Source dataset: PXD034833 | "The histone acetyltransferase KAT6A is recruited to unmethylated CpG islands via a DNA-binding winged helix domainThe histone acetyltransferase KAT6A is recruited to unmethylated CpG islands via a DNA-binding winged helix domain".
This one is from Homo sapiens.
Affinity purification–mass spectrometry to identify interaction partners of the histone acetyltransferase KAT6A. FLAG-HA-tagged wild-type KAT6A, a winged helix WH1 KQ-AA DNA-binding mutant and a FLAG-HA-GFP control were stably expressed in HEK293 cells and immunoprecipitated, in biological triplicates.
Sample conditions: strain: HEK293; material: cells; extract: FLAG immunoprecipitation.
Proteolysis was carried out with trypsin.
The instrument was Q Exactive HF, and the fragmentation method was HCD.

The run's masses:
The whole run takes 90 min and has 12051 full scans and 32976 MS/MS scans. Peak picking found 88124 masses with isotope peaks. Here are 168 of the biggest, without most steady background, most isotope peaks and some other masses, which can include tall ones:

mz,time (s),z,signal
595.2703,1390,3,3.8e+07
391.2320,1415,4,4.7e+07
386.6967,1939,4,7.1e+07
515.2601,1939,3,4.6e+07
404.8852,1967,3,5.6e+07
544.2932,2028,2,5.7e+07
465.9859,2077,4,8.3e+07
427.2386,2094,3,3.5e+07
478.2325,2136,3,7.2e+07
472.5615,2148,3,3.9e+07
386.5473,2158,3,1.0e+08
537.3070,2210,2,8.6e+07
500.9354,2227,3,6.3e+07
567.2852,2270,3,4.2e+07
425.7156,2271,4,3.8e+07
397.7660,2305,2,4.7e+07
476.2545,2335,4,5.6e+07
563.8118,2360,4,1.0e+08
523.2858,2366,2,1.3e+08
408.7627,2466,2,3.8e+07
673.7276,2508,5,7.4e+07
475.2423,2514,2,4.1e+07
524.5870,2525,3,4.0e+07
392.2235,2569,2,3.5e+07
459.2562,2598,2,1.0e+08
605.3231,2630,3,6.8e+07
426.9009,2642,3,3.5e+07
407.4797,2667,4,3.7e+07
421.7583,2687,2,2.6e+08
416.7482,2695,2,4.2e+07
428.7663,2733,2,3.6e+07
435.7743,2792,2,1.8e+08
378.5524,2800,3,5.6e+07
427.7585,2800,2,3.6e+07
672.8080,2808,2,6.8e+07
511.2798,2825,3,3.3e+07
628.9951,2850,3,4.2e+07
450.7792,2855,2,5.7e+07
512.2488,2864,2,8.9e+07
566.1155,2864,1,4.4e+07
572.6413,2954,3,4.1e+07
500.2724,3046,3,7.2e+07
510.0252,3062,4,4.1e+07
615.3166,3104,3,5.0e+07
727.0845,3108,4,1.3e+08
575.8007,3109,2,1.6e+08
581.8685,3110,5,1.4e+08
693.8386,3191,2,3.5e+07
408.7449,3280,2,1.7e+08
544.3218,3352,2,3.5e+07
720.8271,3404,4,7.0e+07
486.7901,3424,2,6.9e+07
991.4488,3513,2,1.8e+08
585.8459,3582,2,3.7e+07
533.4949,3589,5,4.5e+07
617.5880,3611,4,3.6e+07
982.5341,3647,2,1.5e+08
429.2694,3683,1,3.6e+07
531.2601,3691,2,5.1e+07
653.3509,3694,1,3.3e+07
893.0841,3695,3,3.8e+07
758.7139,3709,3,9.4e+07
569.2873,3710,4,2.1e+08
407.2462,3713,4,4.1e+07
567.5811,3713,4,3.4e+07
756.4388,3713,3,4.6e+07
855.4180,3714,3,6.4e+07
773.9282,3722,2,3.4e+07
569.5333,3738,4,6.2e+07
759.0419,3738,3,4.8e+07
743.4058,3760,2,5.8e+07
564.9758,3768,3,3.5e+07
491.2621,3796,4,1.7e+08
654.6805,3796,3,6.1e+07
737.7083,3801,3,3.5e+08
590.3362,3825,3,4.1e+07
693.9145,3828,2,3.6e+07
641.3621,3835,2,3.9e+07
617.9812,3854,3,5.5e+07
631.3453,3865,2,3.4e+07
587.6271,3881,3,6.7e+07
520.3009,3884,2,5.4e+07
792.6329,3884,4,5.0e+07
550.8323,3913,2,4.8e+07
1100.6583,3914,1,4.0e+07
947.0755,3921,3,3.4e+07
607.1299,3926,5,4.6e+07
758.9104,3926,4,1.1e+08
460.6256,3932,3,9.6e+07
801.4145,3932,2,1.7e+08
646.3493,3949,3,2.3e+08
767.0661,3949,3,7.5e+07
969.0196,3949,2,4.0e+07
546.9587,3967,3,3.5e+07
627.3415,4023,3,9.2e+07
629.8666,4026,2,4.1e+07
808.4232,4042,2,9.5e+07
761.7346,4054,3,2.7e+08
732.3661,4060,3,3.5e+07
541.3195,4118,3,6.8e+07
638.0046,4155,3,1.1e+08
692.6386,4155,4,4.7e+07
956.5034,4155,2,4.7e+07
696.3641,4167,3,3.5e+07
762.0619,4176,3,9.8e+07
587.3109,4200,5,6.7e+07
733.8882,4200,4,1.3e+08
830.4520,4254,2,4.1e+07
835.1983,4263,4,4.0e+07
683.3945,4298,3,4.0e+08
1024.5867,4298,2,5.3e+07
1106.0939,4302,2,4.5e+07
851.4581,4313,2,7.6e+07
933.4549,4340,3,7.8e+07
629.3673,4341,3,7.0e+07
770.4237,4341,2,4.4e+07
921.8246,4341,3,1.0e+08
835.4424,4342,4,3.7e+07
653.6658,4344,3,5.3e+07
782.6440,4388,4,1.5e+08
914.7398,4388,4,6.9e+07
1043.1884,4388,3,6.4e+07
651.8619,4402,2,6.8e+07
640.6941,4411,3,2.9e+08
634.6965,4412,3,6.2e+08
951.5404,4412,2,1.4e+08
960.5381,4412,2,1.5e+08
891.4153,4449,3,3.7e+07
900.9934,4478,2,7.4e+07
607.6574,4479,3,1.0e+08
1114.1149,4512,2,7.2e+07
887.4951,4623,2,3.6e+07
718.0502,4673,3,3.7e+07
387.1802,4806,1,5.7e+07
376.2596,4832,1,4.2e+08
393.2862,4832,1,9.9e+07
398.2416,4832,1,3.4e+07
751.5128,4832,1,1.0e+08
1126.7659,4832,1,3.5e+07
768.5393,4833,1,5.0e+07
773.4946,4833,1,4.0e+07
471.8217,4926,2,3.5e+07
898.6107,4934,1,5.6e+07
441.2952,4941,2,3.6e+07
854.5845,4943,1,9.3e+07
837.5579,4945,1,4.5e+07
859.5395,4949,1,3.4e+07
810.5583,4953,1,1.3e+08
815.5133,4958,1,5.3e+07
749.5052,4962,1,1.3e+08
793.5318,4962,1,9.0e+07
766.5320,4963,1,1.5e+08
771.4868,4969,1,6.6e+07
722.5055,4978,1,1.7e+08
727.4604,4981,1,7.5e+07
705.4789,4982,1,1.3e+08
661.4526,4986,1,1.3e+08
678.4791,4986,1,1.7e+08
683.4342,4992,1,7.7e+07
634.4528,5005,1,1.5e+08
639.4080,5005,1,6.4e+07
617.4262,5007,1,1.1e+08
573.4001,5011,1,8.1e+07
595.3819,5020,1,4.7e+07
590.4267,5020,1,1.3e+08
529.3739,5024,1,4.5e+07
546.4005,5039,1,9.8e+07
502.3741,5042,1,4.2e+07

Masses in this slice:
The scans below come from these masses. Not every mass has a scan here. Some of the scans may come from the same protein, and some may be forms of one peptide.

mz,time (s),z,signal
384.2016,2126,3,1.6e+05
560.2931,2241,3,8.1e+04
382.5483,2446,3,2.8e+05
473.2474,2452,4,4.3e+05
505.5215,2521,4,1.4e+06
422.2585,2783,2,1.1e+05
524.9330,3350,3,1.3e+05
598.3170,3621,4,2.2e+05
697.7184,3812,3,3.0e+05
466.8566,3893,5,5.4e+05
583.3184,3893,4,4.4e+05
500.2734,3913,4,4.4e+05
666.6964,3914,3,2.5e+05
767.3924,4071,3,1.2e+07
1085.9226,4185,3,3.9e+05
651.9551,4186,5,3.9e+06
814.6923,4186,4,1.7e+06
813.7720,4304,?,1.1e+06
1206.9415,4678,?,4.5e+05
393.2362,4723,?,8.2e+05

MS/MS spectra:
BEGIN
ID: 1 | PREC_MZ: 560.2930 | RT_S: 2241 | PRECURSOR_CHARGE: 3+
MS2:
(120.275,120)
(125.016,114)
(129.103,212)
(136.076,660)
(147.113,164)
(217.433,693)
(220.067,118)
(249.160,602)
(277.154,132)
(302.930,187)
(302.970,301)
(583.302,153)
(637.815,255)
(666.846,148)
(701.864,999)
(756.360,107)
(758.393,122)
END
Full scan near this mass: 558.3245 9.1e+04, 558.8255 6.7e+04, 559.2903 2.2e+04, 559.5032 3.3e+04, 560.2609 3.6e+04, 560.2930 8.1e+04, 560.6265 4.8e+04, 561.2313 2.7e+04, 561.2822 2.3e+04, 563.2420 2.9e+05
Annotation:
| m/z | ion |
|---|---|
| 147.113 | y1 +K |
| 637.815 | y13++ |
| 701.864 | y14++ +K |
| 277.154 | b2 +YL |
| 129.103 | y1-H2O |
| 249.160 | a2 |
| 136.076 | immonium Y |
Peptide: YLKEAPLASSANGTEK (confidence 85%); or YIASTQRPDGTWRK (confidence 5%)
More than one sequence is compatible with the scan.
From: Solute carrier family 25 member 33 (SLC25A33, Q9BSK2)

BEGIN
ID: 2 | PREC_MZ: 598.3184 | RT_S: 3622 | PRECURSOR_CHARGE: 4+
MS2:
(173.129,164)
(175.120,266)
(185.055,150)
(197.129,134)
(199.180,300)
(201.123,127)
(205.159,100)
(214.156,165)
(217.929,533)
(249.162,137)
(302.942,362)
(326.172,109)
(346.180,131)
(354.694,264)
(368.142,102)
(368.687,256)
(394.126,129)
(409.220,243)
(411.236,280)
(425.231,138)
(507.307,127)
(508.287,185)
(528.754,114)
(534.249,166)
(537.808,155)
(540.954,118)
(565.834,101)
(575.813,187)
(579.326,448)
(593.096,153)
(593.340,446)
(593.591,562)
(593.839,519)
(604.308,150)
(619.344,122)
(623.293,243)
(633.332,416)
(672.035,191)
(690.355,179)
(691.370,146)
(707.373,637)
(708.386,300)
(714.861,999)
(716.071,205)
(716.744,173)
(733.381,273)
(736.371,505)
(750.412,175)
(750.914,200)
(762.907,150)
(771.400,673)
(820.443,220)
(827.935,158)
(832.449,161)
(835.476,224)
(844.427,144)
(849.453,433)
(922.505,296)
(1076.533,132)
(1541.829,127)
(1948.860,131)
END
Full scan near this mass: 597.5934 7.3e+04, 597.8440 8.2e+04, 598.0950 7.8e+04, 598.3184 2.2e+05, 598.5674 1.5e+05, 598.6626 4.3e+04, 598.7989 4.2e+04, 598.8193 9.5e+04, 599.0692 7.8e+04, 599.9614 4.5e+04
Annotation:
| m/z | ion |
|---|---|
| 175.120 | y1 +R |
| 409.220 | y3 +AY |
| 508.287 | y4 +V |
| 579.326 | y5 +A |
| 707.373 | y6 +Q |
| 835.476 | y7 +K |
| 922.505 | y8 +S |
| 575.813 | y10++ +DL |
| 633.332 | y11++ +D |
| 714.861 | y12++ +Y |
| 771.400 | y13++ +I |
| 827.935 | y14++ +I |
| 623.293 | b6 |
| 736.371 | b7 +L |
| 368.687 | b7++ |
| 849.453 | b8 +I |
| 425.231 | b8++ |
| 690.355 | y6-NH3 |
| 534.249 | b5-H2O |
| 173.129 | int. LS-CO |
| 201.123 | int. LS |
| 394.126 | int. YDD |
Peptide: DNGKHALIIYDDLSKQAVAYR (confidence 99%)
From: ATP synthase F(1) complex subunit alpha, mitochondrial (ATP5F1A, P25705)

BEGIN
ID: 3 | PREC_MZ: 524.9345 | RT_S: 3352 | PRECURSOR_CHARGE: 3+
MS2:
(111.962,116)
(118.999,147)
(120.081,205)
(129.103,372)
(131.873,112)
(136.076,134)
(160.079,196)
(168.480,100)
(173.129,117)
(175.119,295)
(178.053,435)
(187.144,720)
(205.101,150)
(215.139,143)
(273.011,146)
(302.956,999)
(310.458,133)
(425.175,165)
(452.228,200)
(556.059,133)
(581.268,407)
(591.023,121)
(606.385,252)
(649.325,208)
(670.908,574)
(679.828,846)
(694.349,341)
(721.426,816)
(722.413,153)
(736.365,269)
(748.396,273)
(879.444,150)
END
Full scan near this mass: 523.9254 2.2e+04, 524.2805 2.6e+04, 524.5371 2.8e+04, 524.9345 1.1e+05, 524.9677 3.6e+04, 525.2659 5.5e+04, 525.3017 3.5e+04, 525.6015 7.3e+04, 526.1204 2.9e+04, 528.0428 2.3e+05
Annotation:
| m/z | ion |
|---|---|
| 175.119 | y1 +R |
| 452.228 | y3 +NY |
| 581.268 | y4 +E |
| 694.349 | y5 +L |
| 679.828 | y10++ |
| 736.365 | y11++ +L |
| 215.139 | b2 +TL |
| 649.325 | b5 +YRD |
| 748.396 | b6 +V |
| 879.444 | b7 +M |
| 187.144 | a2 |
| 136.076 | immonium Y |
Peptide: TLYRDVMLENYR (confidence 99%)
From: Zinc finger protein 813 (ZNF813, Q6ZN06) (or a close relative)

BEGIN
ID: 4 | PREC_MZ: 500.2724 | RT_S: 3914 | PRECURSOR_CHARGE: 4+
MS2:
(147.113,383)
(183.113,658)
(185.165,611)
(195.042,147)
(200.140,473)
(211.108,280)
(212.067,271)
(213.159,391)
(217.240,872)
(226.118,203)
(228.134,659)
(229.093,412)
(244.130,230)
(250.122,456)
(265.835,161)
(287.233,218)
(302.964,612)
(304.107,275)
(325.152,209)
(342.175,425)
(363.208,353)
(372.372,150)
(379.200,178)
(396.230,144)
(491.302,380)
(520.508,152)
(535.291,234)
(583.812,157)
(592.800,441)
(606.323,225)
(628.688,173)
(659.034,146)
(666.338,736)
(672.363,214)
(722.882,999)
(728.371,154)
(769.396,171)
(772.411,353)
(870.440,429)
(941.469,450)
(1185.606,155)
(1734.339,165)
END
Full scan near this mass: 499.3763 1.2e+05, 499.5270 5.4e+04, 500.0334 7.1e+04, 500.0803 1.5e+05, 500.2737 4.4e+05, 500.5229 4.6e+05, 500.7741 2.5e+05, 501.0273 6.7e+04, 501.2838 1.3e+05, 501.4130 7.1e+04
Annotation:
| m/z | ion |
|---|---|
| 147.113 | y1 +K |
| 250.122 | y2 +C |
| 363.208 | y3 +L |
| 491.302 | y4 +K |
| 606.323 | y5 +D |
| 769.396 | y6 +Y |
| 870.440 | y7 +T |
| 941.469 | y8 +A |
| 535.291 | y9++ +K |
| 592.800 | y10++ +D |
| 666.338 | y11++ +F |
| 722.882 | y12++ +L |
| 772.411 | y13++ +V |
| 228.134 | b2 +LN |
| 342.175 | b3 +N |
| 211.108 | b2-NH3 |
| 325.152 | b3-NH3 |
| 200.140 | a2 |
| 185.165 | int. LV-CO |
| 213.159 | int. LV |
| 229.093 | int. NN |
| 244.130 | int. DK |
Peptide: LNNLVLFDKATYDKLCK (confidence 99%)
From: Small ribosomal subunit protein eS25 (RPS25, P62851)

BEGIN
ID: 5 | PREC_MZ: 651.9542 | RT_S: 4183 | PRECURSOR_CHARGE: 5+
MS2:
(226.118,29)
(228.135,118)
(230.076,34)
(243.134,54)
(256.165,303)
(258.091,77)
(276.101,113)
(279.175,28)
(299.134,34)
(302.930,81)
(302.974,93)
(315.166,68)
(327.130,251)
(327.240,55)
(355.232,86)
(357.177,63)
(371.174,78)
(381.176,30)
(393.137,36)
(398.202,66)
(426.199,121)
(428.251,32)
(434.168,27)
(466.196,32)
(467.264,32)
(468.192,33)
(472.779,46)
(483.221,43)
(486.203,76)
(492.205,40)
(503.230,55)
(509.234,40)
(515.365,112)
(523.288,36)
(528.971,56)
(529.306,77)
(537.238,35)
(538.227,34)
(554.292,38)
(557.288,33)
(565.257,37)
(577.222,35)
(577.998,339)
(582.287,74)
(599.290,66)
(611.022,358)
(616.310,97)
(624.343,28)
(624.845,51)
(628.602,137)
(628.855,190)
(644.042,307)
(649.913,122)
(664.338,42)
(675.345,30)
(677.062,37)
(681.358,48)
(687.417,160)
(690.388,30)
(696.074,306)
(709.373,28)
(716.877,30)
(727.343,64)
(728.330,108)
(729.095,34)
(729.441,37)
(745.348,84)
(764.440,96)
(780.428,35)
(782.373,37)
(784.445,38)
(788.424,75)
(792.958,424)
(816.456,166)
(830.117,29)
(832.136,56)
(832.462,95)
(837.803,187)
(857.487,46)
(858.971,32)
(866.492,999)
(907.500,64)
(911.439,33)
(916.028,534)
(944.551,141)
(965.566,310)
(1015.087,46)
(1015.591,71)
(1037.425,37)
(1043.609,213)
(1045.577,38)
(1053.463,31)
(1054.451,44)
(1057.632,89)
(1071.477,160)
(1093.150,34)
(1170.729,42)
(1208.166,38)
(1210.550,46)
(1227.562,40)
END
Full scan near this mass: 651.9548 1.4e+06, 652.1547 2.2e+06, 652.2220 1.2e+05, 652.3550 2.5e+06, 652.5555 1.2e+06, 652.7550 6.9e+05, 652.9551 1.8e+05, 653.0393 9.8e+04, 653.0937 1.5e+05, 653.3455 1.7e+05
Annotation:
| m/z | ion |
|---|---|
| 515.365 | y4 |
| 687.417 | y6 +GD |
| 816.456 | y7 +E |
| 944.551 | y8 +K |
| 472.779 | y8++ |
| 1057.632 | y9 +I |
| 1170.729 | y10 +L |
| 649.913 | y11++ +K |
| 764.440 | y13++ +ND |
| 792.958 | y14++ +G |
| 528.971 | y14+++ |
| 866.492 | y15++ +F |
| 577.998 | y15+++ |
| 916.028 | y16++ +V |
| 611.022 | y16+++ |
| 965.566 | y17++ +V |
| 644.042 | y17+++ |
| 1015.087 | y18++ +V |
| 677.062 | y18+++ |
| 1043.609 | y19++ +G |
| 696.074 | y19+++ |
| 1093.150 | y20++ +V |
| 729.095 | y20+++ |
| 837.803 | y23+++ +PDN |
| 276.101 | b3 +GMS |
| 503.230 | b5 +LN |
| 616.310 | b6 +L |
| 745.348 | b7 +E |
| 1071.477 | b10 +PDN |
| 1227.562 | b12 +VG |
| 784.445 | y14-NH3++ |
| 857.487 | y15-H2O++ |
| 907.500 | y16-NH3++ |
| 258.091 | b3-H2O |
| 371.174 | b4-H2O |
| 486.203 | b5-NH3 |
| 599.290 | b6-NH3 |
| 727.343 | b7-H2O |
| 728.330 | b7-NH3 |
| 1053.463 | b10-H2O |
| 1054.451 | b10-NH3 |
| 1210.550 | b12-NH3 |
| 228.135 | int. LN |
| 230.076 | int. DN |
| 243.134 | int. LE |
| 256.165 | int. VGV |
| 315.166 | int. SLN |
| 327.130 | int. PDN |
| 355.232 | int. VGVV |
| 357.177 | int. NLE |
| 426.199 | int. PDNV |
| 428.251 | int. SLNL |
| 434.168 | int. FGND |
| 483.221 | int. PDNVG |
| 582.287 | int. PDNVGV |
| 529.306 | y14+++ isotope |
| 1015.591 | y18++ isotope |
Peptide: GMSLNLEPDNVGVVVFGNDKLIKEGDIVKR (confidence 99%)
From: ATP synthase F(1) complex subunit alpha, mitochondrial (ATP5F1A, P25705)

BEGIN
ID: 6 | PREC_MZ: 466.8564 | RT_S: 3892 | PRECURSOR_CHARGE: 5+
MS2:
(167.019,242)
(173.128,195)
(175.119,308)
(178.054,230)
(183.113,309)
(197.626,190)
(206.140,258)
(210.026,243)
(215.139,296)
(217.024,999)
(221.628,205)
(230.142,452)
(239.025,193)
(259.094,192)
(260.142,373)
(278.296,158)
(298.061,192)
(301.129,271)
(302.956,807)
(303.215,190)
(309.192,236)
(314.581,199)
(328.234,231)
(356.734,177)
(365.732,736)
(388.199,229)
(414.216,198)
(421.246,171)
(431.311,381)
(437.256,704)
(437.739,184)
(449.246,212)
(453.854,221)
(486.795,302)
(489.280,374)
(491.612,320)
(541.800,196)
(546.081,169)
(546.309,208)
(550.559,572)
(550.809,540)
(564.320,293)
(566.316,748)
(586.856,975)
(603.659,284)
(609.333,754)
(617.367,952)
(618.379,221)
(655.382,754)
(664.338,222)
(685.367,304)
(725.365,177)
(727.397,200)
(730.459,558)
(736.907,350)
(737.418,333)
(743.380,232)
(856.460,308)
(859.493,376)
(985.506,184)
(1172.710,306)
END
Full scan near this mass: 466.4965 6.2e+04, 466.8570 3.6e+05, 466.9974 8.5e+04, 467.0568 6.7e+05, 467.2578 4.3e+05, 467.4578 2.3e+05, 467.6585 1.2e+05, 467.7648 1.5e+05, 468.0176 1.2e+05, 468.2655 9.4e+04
Annotation:
| m/z | ion |
|---|---|
| 303.215 | y2 +RK |
| 431.311 | y3 +K |
| 617.367 | y5 +GE |
| 309.192 | y5++ |
| 730.459 | y6 +L |
| 365.732 | y6++ |
| 859.493 | y7 +E |
| 486.795 | y8++ +L |
| 1172.710 | y10 +SL |
| 586.856 | y10++ |
| 655.382 | y11++ +H |
| 437.256 | y11+++ |
| 736.907 | y12++ +Y |
| 491.612 | y12+++ |
| 260.142 | b2 +MK |
| 388.199 | b3 +Q |
| 421.246 | y7-H2O++ |
| 414.216 | int. LYH |
Peptide: MKQVEELYHSLLELGEKRK (confidence 99%)
From: Spectrin alpha chain, non-erythrocytic 1 (SPTAN1, Q13813)

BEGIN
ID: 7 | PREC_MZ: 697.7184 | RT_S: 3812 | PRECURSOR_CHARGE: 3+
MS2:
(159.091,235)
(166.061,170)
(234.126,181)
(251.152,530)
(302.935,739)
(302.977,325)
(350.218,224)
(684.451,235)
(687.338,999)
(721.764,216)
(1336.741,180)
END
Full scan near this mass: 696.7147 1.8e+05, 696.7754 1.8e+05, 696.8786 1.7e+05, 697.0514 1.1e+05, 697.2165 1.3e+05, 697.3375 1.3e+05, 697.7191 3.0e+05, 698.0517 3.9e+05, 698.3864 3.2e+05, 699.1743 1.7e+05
Annotation:
| m/z | ion |
|---|---|
| 687.338 | y7 |
| 251.152 | b2 +LH |
| 350.218 | b3 +V |
Peptide: LHVAVKVLQDMGLPTGAEGR (confidence 60%); or other (confidence 40%)
From: Interleukin enhancer-binding factor 3 (ILF3, Q12906), if the peptide is right

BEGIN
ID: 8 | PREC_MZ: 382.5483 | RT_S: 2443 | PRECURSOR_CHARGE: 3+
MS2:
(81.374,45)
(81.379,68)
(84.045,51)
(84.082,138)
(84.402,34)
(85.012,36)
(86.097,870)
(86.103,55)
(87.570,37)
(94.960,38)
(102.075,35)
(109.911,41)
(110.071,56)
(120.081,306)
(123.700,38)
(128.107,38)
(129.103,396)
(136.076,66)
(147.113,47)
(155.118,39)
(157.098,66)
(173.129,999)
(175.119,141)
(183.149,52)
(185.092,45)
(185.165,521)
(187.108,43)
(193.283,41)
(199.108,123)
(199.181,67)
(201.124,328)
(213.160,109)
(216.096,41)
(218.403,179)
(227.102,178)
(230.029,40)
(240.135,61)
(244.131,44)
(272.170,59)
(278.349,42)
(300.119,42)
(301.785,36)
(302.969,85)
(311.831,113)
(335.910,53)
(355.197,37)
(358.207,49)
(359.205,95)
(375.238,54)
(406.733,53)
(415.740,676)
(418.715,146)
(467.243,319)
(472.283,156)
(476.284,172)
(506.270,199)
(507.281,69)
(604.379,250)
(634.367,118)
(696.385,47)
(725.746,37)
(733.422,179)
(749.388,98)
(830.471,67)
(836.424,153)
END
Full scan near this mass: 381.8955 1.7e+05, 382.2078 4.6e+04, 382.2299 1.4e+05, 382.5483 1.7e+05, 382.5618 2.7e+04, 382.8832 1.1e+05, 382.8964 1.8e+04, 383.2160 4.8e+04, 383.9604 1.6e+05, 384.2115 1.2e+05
Annotation:
| m/z | ion |
|---|---|
| 175.119 | y1 +R |
| 272.170 | y2 +P |
| 359.205 | y3 +S |
| 506.270 | y4 +F |
| 634.367 | y5 +K |
| 749.388 | y6 +D |
| 836.424 | y7 +S |
| 418.715 | y7++ |
| 467.243 | y8++ +P |
| 311.831 | y8+++ |
| 213.160 | b2 +LV |
| 185.165 | a2 |
| 300.119 | int. PSD |
| 84.082 | immonium K-NH3 |
| 86.097 | immonium L/I |
| 120.081 | immonium F |
Peptide: LVPSDKFSPR (confidence 99%)
From: Centrosomal protein of 170 kDa (CEP170, Q5SW79)

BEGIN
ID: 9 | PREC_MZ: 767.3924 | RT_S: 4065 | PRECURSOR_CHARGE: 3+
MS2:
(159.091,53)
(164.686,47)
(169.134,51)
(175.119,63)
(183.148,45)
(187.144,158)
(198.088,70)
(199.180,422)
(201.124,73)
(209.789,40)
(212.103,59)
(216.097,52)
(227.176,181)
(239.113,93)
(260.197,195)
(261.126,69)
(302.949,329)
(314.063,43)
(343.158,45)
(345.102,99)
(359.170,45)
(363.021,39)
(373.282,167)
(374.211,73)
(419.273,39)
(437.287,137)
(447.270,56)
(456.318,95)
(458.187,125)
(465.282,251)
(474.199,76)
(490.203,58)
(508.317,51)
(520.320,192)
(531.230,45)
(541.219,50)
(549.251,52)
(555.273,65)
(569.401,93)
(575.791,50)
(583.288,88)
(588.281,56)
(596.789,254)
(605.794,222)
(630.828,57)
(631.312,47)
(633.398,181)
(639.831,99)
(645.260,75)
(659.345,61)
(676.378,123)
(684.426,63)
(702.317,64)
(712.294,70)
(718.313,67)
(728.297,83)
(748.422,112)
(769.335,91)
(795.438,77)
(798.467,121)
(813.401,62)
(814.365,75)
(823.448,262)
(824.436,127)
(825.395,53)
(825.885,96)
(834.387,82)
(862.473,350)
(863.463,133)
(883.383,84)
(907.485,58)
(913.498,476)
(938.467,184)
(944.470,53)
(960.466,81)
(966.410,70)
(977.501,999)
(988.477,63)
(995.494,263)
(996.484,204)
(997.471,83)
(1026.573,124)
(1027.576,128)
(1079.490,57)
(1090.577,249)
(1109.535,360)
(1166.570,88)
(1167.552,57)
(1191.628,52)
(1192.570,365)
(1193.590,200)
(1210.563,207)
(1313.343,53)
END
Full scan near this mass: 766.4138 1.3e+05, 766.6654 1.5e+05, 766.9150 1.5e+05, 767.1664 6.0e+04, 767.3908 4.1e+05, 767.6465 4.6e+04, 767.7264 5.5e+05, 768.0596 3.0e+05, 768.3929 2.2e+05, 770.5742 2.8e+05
Annotation: no ion series assigned
Peptide: no peptide assigned

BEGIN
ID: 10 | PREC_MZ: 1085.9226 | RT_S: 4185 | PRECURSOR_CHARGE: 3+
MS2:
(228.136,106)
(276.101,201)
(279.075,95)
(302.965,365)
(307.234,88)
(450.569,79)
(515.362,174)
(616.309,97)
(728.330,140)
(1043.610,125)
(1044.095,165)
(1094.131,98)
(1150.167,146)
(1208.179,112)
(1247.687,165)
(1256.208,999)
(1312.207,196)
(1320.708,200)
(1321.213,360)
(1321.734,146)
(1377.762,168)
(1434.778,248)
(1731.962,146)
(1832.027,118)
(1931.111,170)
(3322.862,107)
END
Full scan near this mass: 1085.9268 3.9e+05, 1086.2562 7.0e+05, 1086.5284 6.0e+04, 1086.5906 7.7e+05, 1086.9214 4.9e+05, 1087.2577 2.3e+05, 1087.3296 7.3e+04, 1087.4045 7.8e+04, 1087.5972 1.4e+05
The same neutral mass as scan 5, at another charge and at about the same time. Recurring here: that scan's b3, b6, y4 and y19++.
Annotation:
| m/z | ion |
|---|---|
| 515.362 | y4 |
| 1731.962 | y15 |
| 1043.610 | y19++ |
| 1150.167 | y21++ +NV |
| 1256.208 | y23++ +PD |
| 1320.708 | y24++ +E |
| 276.101 | b3 +GMS |
| 616.309 | b6 +LNL |
| 1247.687 | y23-NH3++ |
| 1312.207 | y24-NH3++ |
| 728.330 | b7-NH3 |
| 228.136 | int. LN |
| 1321.213 | y24++ isotope |
Peptide: GMSLNLEPDNVGVVVFGNDKLIKEGDIVKR (confidence 60%); or other (confidence 40%)
From: ATP synthase F(1) complex subunit alpha, mitochondrial (ATP5F1A, P25705), if the peptide is right

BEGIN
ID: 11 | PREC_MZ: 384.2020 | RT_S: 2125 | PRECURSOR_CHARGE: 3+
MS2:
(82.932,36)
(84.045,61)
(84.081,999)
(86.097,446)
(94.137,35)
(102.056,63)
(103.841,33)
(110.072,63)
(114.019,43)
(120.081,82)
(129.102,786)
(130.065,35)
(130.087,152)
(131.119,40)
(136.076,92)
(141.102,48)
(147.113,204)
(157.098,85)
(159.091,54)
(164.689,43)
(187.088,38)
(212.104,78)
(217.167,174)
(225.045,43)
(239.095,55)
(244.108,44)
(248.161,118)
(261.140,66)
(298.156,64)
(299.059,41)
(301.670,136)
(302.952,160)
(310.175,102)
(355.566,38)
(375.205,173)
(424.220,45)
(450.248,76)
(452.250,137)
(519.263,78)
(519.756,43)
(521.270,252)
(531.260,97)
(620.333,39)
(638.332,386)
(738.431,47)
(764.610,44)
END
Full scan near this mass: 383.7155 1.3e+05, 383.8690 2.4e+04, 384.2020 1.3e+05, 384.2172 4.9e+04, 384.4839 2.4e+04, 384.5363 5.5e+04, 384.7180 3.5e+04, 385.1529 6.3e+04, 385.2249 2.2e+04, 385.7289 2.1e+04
Annotation:
| m/z | ion |
|---|---|
| 147.113 | y1 +K |
| 310.175 | y2 +Y |
| 424.220 | y3 +N |
| 521.270 | y4 +P |
| 261.140 | y4++ |
| 620.333 | y5 +V |
| 519.263 | y8++ +C[+57.0215]KE |
| 531.260 | b4 |
| 129.102 | y1-H2O |
| 130.087 | y1-NH3 |
| 84.045 | immonium E-H2O |
| 84.081 | immonium K-NH3 |
| 86.097 | immonium L/I |
| 102.056 | immonium E |
| 136.076 | immonium Y |
Peptide: LC[+57.0215]KEVPNYK (confidence 99%)
From: Small ribosomal subunit protein eS25 (RPS25, P62851)

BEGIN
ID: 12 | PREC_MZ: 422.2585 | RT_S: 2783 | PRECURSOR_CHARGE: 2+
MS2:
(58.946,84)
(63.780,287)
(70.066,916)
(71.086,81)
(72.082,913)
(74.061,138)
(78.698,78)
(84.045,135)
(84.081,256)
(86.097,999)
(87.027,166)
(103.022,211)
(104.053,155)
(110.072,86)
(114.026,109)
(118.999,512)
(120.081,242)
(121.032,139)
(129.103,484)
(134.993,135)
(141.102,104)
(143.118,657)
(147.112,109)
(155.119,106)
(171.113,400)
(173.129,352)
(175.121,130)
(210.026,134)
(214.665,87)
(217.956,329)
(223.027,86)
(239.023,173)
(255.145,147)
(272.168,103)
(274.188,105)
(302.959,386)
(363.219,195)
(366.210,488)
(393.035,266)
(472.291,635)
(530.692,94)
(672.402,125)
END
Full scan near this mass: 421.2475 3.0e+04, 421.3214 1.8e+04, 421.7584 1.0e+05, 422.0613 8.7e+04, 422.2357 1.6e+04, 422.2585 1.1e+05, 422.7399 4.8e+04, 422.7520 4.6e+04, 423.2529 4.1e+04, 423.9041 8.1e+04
Annotation: no ion series assigned
Peptide: not identified

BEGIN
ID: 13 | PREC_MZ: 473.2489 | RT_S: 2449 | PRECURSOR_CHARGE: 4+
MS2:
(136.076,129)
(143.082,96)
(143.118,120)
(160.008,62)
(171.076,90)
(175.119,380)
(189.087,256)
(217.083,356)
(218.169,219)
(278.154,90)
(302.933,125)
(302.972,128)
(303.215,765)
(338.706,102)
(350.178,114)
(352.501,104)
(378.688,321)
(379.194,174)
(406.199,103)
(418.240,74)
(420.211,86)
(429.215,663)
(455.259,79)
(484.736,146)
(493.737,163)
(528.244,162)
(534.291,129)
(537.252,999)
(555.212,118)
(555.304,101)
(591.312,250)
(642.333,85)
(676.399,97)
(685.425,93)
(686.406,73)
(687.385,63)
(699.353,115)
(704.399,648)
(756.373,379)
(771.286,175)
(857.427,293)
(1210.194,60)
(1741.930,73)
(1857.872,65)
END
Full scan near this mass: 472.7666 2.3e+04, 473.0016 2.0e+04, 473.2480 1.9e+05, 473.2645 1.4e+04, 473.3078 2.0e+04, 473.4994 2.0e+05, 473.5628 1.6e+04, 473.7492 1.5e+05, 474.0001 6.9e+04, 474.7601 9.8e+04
Annotation:
| m/z | ion |
|---|---|
| 175.119 | y1 +R |
| 303.215 | y2 +K |
| 418.240 | y3 +D |
| 555.304 | y4 +H |
| 278.154 | y4++ |
| 642.333 | y5 +S |
| 699.353 | y6 +G |
| 350.178 | y6++ |
| 756.373 | y7 +G |
| 378.688 | y7++ |
| 857.427 | y8 +T |
| 429.215 | y8++ |
| 493.737 | y9++ +E |
| 537.252 | y10++ +S |
| 591.312 | b5 |
| 704.399 | b6 +L |
| 420.211 | y8-H2O++ |
| 484.736 | y9-H2O++ |
| 528.244 | y10-H2O++ |
| 143.118 | a2 |
| 676.399 | a6 |
| 189.087 | int. SE-CO |
| 217.083 | int. SE |
| 406.199 | int. YEL |
| 534.291 | int. LKYE |
| 136.076 | immonium Y |
Peptide: GLKYELISETGGSHDKR (confidence 99%)
From: Interleukin enhancer-binding factor 3 (ILF3, Q12906) (or a close relative)

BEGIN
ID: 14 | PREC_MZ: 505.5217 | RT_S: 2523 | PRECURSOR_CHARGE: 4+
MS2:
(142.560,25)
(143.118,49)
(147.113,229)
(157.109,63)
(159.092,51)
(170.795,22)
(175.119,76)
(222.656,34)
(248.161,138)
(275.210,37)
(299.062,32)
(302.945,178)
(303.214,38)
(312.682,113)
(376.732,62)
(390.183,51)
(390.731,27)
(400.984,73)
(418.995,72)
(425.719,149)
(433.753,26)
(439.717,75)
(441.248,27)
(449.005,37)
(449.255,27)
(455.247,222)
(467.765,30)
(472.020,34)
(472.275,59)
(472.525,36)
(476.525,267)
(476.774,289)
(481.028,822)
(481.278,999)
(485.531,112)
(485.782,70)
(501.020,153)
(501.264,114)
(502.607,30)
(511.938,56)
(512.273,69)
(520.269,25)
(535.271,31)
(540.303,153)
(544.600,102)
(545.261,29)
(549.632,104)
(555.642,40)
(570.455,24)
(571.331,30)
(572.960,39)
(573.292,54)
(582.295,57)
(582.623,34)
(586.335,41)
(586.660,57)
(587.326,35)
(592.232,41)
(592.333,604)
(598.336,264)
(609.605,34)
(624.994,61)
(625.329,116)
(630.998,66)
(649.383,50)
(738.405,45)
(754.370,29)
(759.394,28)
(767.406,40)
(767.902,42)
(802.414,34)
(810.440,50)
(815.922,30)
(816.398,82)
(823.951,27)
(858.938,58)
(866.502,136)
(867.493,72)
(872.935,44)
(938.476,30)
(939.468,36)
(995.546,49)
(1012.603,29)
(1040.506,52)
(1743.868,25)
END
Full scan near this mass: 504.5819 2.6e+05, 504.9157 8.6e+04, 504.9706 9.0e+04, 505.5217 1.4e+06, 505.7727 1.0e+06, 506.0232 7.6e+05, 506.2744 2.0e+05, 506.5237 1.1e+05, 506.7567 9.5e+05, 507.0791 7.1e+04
Annotation: no ion series assigned
Peptide: unidentified

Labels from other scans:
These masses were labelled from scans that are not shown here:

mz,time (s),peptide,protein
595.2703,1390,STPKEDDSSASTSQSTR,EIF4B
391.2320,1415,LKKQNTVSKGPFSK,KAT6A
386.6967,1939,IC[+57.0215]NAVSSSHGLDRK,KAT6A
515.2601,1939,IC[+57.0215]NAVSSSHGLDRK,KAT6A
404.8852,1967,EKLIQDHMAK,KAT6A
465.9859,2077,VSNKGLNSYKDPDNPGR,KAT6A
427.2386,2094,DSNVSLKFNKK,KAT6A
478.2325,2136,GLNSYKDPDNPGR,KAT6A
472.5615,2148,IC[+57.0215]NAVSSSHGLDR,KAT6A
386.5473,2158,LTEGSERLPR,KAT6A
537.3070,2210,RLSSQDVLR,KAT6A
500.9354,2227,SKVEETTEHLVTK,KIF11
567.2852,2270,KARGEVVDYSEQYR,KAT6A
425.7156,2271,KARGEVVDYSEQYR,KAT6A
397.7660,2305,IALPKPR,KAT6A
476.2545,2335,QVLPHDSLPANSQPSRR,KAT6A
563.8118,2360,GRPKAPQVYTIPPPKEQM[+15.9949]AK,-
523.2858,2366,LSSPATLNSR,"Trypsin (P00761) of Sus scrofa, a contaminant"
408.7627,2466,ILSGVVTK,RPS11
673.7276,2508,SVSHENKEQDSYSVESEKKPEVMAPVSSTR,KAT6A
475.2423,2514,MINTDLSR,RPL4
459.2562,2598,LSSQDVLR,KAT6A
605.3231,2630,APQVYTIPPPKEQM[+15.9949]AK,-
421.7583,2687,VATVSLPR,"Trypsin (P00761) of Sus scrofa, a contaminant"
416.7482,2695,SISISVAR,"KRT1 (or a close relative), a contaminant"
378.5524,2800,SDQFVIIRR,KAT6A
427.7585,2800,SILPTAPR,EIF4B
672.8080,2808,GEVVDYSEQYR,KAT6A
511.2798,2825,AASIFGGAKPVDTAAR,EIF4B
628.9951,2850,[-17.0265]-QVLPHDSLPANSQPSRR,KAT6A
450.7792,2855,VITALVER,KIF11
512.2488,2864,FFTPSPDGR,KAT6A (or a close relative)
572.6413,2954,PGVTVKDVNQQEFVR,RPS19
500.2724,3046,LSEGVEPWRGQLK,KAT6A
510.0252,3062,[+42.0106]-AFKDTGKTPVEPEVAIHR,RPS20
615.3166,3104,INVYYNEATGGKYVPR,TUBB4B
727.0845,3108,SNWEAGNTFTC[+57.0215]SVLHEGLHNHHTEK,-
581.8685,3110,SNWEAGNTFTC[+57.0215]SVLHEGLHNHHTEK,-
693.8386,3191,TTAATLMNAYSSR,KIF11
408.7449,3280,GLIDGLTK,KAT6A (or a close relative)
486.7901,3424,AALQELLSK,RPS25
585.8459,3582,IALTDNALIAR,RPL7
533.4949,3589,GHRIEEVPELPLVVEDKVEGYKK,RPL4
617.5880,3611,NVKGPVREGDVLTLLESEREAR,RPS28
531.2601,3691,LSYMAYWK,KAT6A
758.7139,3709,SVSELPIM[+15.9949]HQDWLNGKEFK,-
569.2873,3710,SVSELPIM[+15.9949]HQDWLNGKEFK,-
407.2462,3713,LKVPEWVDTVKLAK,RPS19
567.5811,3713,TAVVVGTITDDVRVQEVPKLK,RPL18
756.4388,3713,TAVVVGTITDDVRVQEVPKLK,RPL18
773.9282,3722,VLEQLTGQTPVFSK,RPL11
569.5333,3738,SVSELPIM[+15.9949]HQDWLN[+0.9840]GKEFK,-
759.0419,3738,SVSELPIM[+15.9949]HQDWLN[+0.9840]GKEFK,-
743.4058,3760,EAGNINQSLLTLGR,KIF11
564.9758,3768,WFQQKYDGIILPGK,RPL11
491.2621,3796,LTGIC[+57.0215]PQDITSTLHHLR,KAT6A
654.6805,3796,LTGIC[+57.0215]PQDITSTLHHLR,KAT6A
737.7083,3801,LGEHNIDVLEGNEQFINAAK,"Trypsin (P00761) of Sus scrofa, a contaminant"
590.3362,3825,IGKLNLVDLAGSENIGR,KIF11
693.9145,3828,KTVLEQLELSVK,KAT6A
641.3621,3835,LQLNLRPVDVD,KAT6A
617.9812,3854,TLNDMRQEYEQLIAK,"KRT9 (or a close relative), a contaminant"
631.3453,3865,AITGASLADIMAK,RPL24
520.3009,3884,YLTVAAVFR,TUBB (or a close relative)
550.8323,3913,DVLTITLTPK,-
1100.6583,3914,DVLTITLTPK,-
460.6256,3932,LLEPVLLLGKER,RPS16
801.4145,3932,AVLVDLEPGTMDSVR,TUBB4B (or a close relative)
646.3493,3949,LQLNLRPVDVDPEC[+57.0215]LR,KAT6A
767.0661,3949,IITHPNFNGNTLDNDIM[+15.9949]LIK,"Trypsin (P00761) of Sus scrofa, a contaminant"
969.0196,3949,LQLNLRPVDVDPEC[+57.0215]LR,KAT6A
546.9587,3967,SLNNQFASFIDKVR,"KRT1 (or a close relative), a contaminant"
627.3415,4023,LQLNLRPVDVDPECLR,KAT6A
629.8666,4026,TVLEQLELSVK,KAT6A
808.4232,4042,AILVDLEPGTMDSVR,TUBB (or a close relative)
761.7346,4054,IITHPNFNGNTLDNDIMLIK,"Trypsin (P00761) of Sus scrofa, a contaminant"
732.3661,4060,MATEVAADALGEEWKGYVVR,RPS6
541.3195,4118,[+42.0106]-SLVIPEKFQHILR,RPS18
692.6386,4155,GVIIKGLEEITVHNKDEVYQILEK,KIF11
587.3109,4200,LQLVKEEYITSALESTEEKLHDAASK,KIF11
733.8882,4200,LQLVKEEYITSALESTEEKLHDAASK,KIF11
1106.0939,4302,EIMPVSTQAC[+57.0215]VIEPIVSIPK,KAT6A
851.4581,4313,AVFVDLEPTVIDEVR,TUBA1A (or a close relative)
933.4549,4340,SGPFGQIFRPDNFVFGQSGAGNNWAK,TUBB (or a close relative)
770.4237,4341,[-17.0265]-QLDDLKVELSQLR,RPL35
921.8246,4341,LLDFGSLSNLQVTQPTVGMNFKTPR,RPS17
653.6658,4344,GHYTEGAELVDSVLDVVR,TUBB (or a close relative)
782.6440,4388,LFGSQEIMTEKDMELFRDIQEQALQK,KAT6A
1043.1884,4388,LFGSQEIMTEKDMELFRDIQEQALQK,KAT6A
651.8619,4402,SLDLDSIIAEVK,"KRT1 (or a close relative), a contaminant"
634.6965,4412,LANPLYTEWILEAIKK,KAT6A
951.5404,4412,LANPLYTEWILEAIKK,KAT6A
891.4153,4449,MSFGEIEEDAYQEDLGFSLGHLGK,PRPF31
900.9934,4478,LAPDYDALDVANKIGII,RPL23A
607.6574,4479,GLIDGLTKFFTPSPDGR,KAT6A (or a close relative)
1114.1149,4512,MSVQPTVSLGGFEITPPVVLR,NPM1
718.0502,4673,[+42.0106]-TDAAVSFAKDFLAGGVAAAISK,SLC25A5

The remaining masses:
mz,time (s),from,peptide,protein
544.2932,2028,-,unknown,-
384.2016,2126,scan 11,LC[+57.0215]KEVPNYK,RPS25
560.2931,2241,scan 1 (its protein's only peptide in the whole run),YLKEAPLASSANGTEK,SLC25A33 (rests on one peptide)
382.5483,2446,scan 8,LVPSDKFSPR,CEP170
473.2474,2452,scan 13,GLKYELISETGGSHDKR,ILF3 (or a close relative)
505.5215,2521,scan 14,unknown,-
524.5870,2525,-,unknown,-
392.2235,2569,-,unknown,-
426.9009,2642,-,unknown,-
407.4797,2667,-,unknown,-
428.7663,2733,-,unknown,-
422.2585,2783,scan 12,unknown,-
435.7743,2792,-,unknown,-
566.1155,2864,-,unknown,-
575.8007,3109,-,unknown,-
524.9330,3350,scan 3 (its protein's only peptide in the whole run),TLYRDVMLENYR,ZNF813 (or a close relative) (rests on one peptide)
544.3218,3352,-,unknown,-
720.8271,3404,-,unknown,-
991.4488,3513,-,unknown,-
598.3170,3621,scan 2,DNGKHALIIYDDLSKQAVAYR,ATP5F1A
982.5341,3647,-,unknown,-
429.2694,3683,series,"probably an ethoxylated polymer, in a series with steps of C2H4O",-
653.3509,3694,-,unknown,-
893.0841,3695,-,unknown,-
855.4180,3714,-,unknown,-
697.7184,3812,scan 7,LHVAVKVLQDMGLPTGAEGR (uncertain),"ILF3, if the peptide is right"
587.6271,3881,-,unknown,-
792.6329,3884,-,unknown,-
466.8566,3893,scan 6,MKQVEELYHSLLELGEKRK,SPTAN1
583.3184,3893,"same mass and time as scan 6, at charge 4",MKQVEELYHSLLELGEKRK,SPTAN1
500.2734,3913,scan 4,LNNLVLFDKATYDKLCK,RPS25
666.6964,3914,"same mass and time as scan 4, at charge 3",LNNLVLFDKATYDKLCK,RPS25
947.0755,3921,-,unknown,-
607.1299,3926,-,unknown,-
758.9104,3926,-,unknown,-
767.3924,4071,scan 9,unknown,-
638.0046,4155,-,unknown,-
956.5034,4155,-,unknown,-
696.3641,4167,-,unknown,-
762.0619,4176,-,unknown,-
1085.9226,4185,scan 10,GMSLNLEPDNVGVVVFGNDKLIKEGDIVKR (uncertain),"ATP5F1A, if the peptide is right"
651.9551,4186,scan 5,GMSLNLEPDNVGVVVFGNDKLIKEGDIVKR,ATP5F1A
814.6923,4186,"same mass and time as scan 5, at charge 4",GMSLNLEPDNVGVVVFGNDKLIKEGDIVKR,ATP5F1A
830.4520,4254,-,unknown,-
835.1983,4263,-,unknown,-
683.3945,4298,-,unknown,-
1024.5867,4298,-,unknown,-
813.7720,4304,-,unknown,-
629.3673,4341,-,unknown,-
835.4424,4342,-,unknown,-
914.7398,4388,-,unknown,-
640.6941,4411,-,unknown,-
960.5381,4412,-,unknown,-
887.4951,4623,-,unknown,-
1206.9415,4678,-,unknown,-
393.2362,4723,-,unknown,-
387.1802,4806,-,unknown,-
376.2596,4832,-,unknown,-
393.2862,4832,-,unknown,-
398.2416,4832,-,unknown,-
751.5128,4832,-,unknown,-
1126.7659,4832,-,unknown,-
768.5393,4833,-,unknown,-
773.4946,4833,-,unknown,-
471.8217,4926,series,"probably an ethoxylated polymer, in a series with steps of C2H4O",-
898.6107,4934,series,"probably an ethoxylated polymer, in a series with steps of C2H4O",-
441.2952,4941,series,"probably an ethoxylated polymer, in a series with steps of C2H4O",-
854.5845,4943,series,"probably an ethoxylated polymer, in a series with steps of C2H4O",-
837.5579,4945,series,"probably an ethoxylated polymer, in a series with steps of C2H4O",-
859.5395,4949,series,"probably an ethoxylated polymer, in a series with steps of C2H4O",-
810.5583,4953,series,"probably an ethoxylated polymer, in a series with steps of C2H4O",-
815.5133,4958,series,"probably an ethoxylated polymer, in a series with steps of C2H4O",-
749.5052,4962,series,"probably an ethoxylated polymer, in a series with steps of C2H4O",-
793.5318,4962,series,"probably an ethoxylated polymer, in a series with steps of C2H4O",-
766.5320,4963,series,"probably an ethoxylated polymer, in a series with steps of C2H4O",-
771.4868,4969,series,"probably an ethoxylated polymer, in a series with steps of C2H4O",-
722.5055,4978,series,"probably an ethoxylated polymer, in a series with steps of C2H4O",-
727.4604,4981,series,"probably an ethoxylated polymer, in a series with steps of C2H4O",-
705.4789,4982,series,"probably an ethoxylated polymer, in a series with steps of C2H4O",-
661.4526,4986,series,"probably an ethoxylated polymer, in a series with steps of C2H4O",-
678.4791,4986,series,"probably an ethoxylated polymer, in a series with steps of C2H4O",-
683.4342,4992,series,"probably an ethoxylated polymer, in a series with steps of C2H4O",-
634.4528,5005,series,"probably an ethoxylated polymer, in a series with steps of C2H4O",-
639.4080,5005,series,"probably an ethoxylated polymer, in a series with steps of C2H4O",-
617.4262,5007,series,"probably an ethoxylated polymer, in a series with steps of C2H4O",-
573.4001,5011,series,"probably an ethoxylated polymer, in a series with steps of C2H4O",-
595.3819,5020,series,"probably an ethoxylated polymer, in a series with steps of C2H4O",-
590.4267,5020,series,"probably an ethoxylated polymer, in a series with steps of C2H4O",-
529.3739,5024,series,"probably an ethoxylated polymer, in a series with steps of C2H4O",-
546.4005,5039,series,"probably an ethoxylated polymer, in a series with steps of C2H4O",-
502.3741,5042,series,"probably an ethoxylated polymer, in a series with steps of C2H4O",-

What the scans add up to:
- Scans 2 and 5: 2 peptides of ATP synthase F(1) complex subunit alpha, mitochondrial (ATP5F1A, P25705). These scans cover residues 104-133 and 302-322 of its 553 residues. Scan 10 may belong here too.
- Scans 4 and 11: 2 peptides of Small ribosomal subunit protein eS25 (RPS25, P62851). These scans cover residues 44-66 of its 125 residues.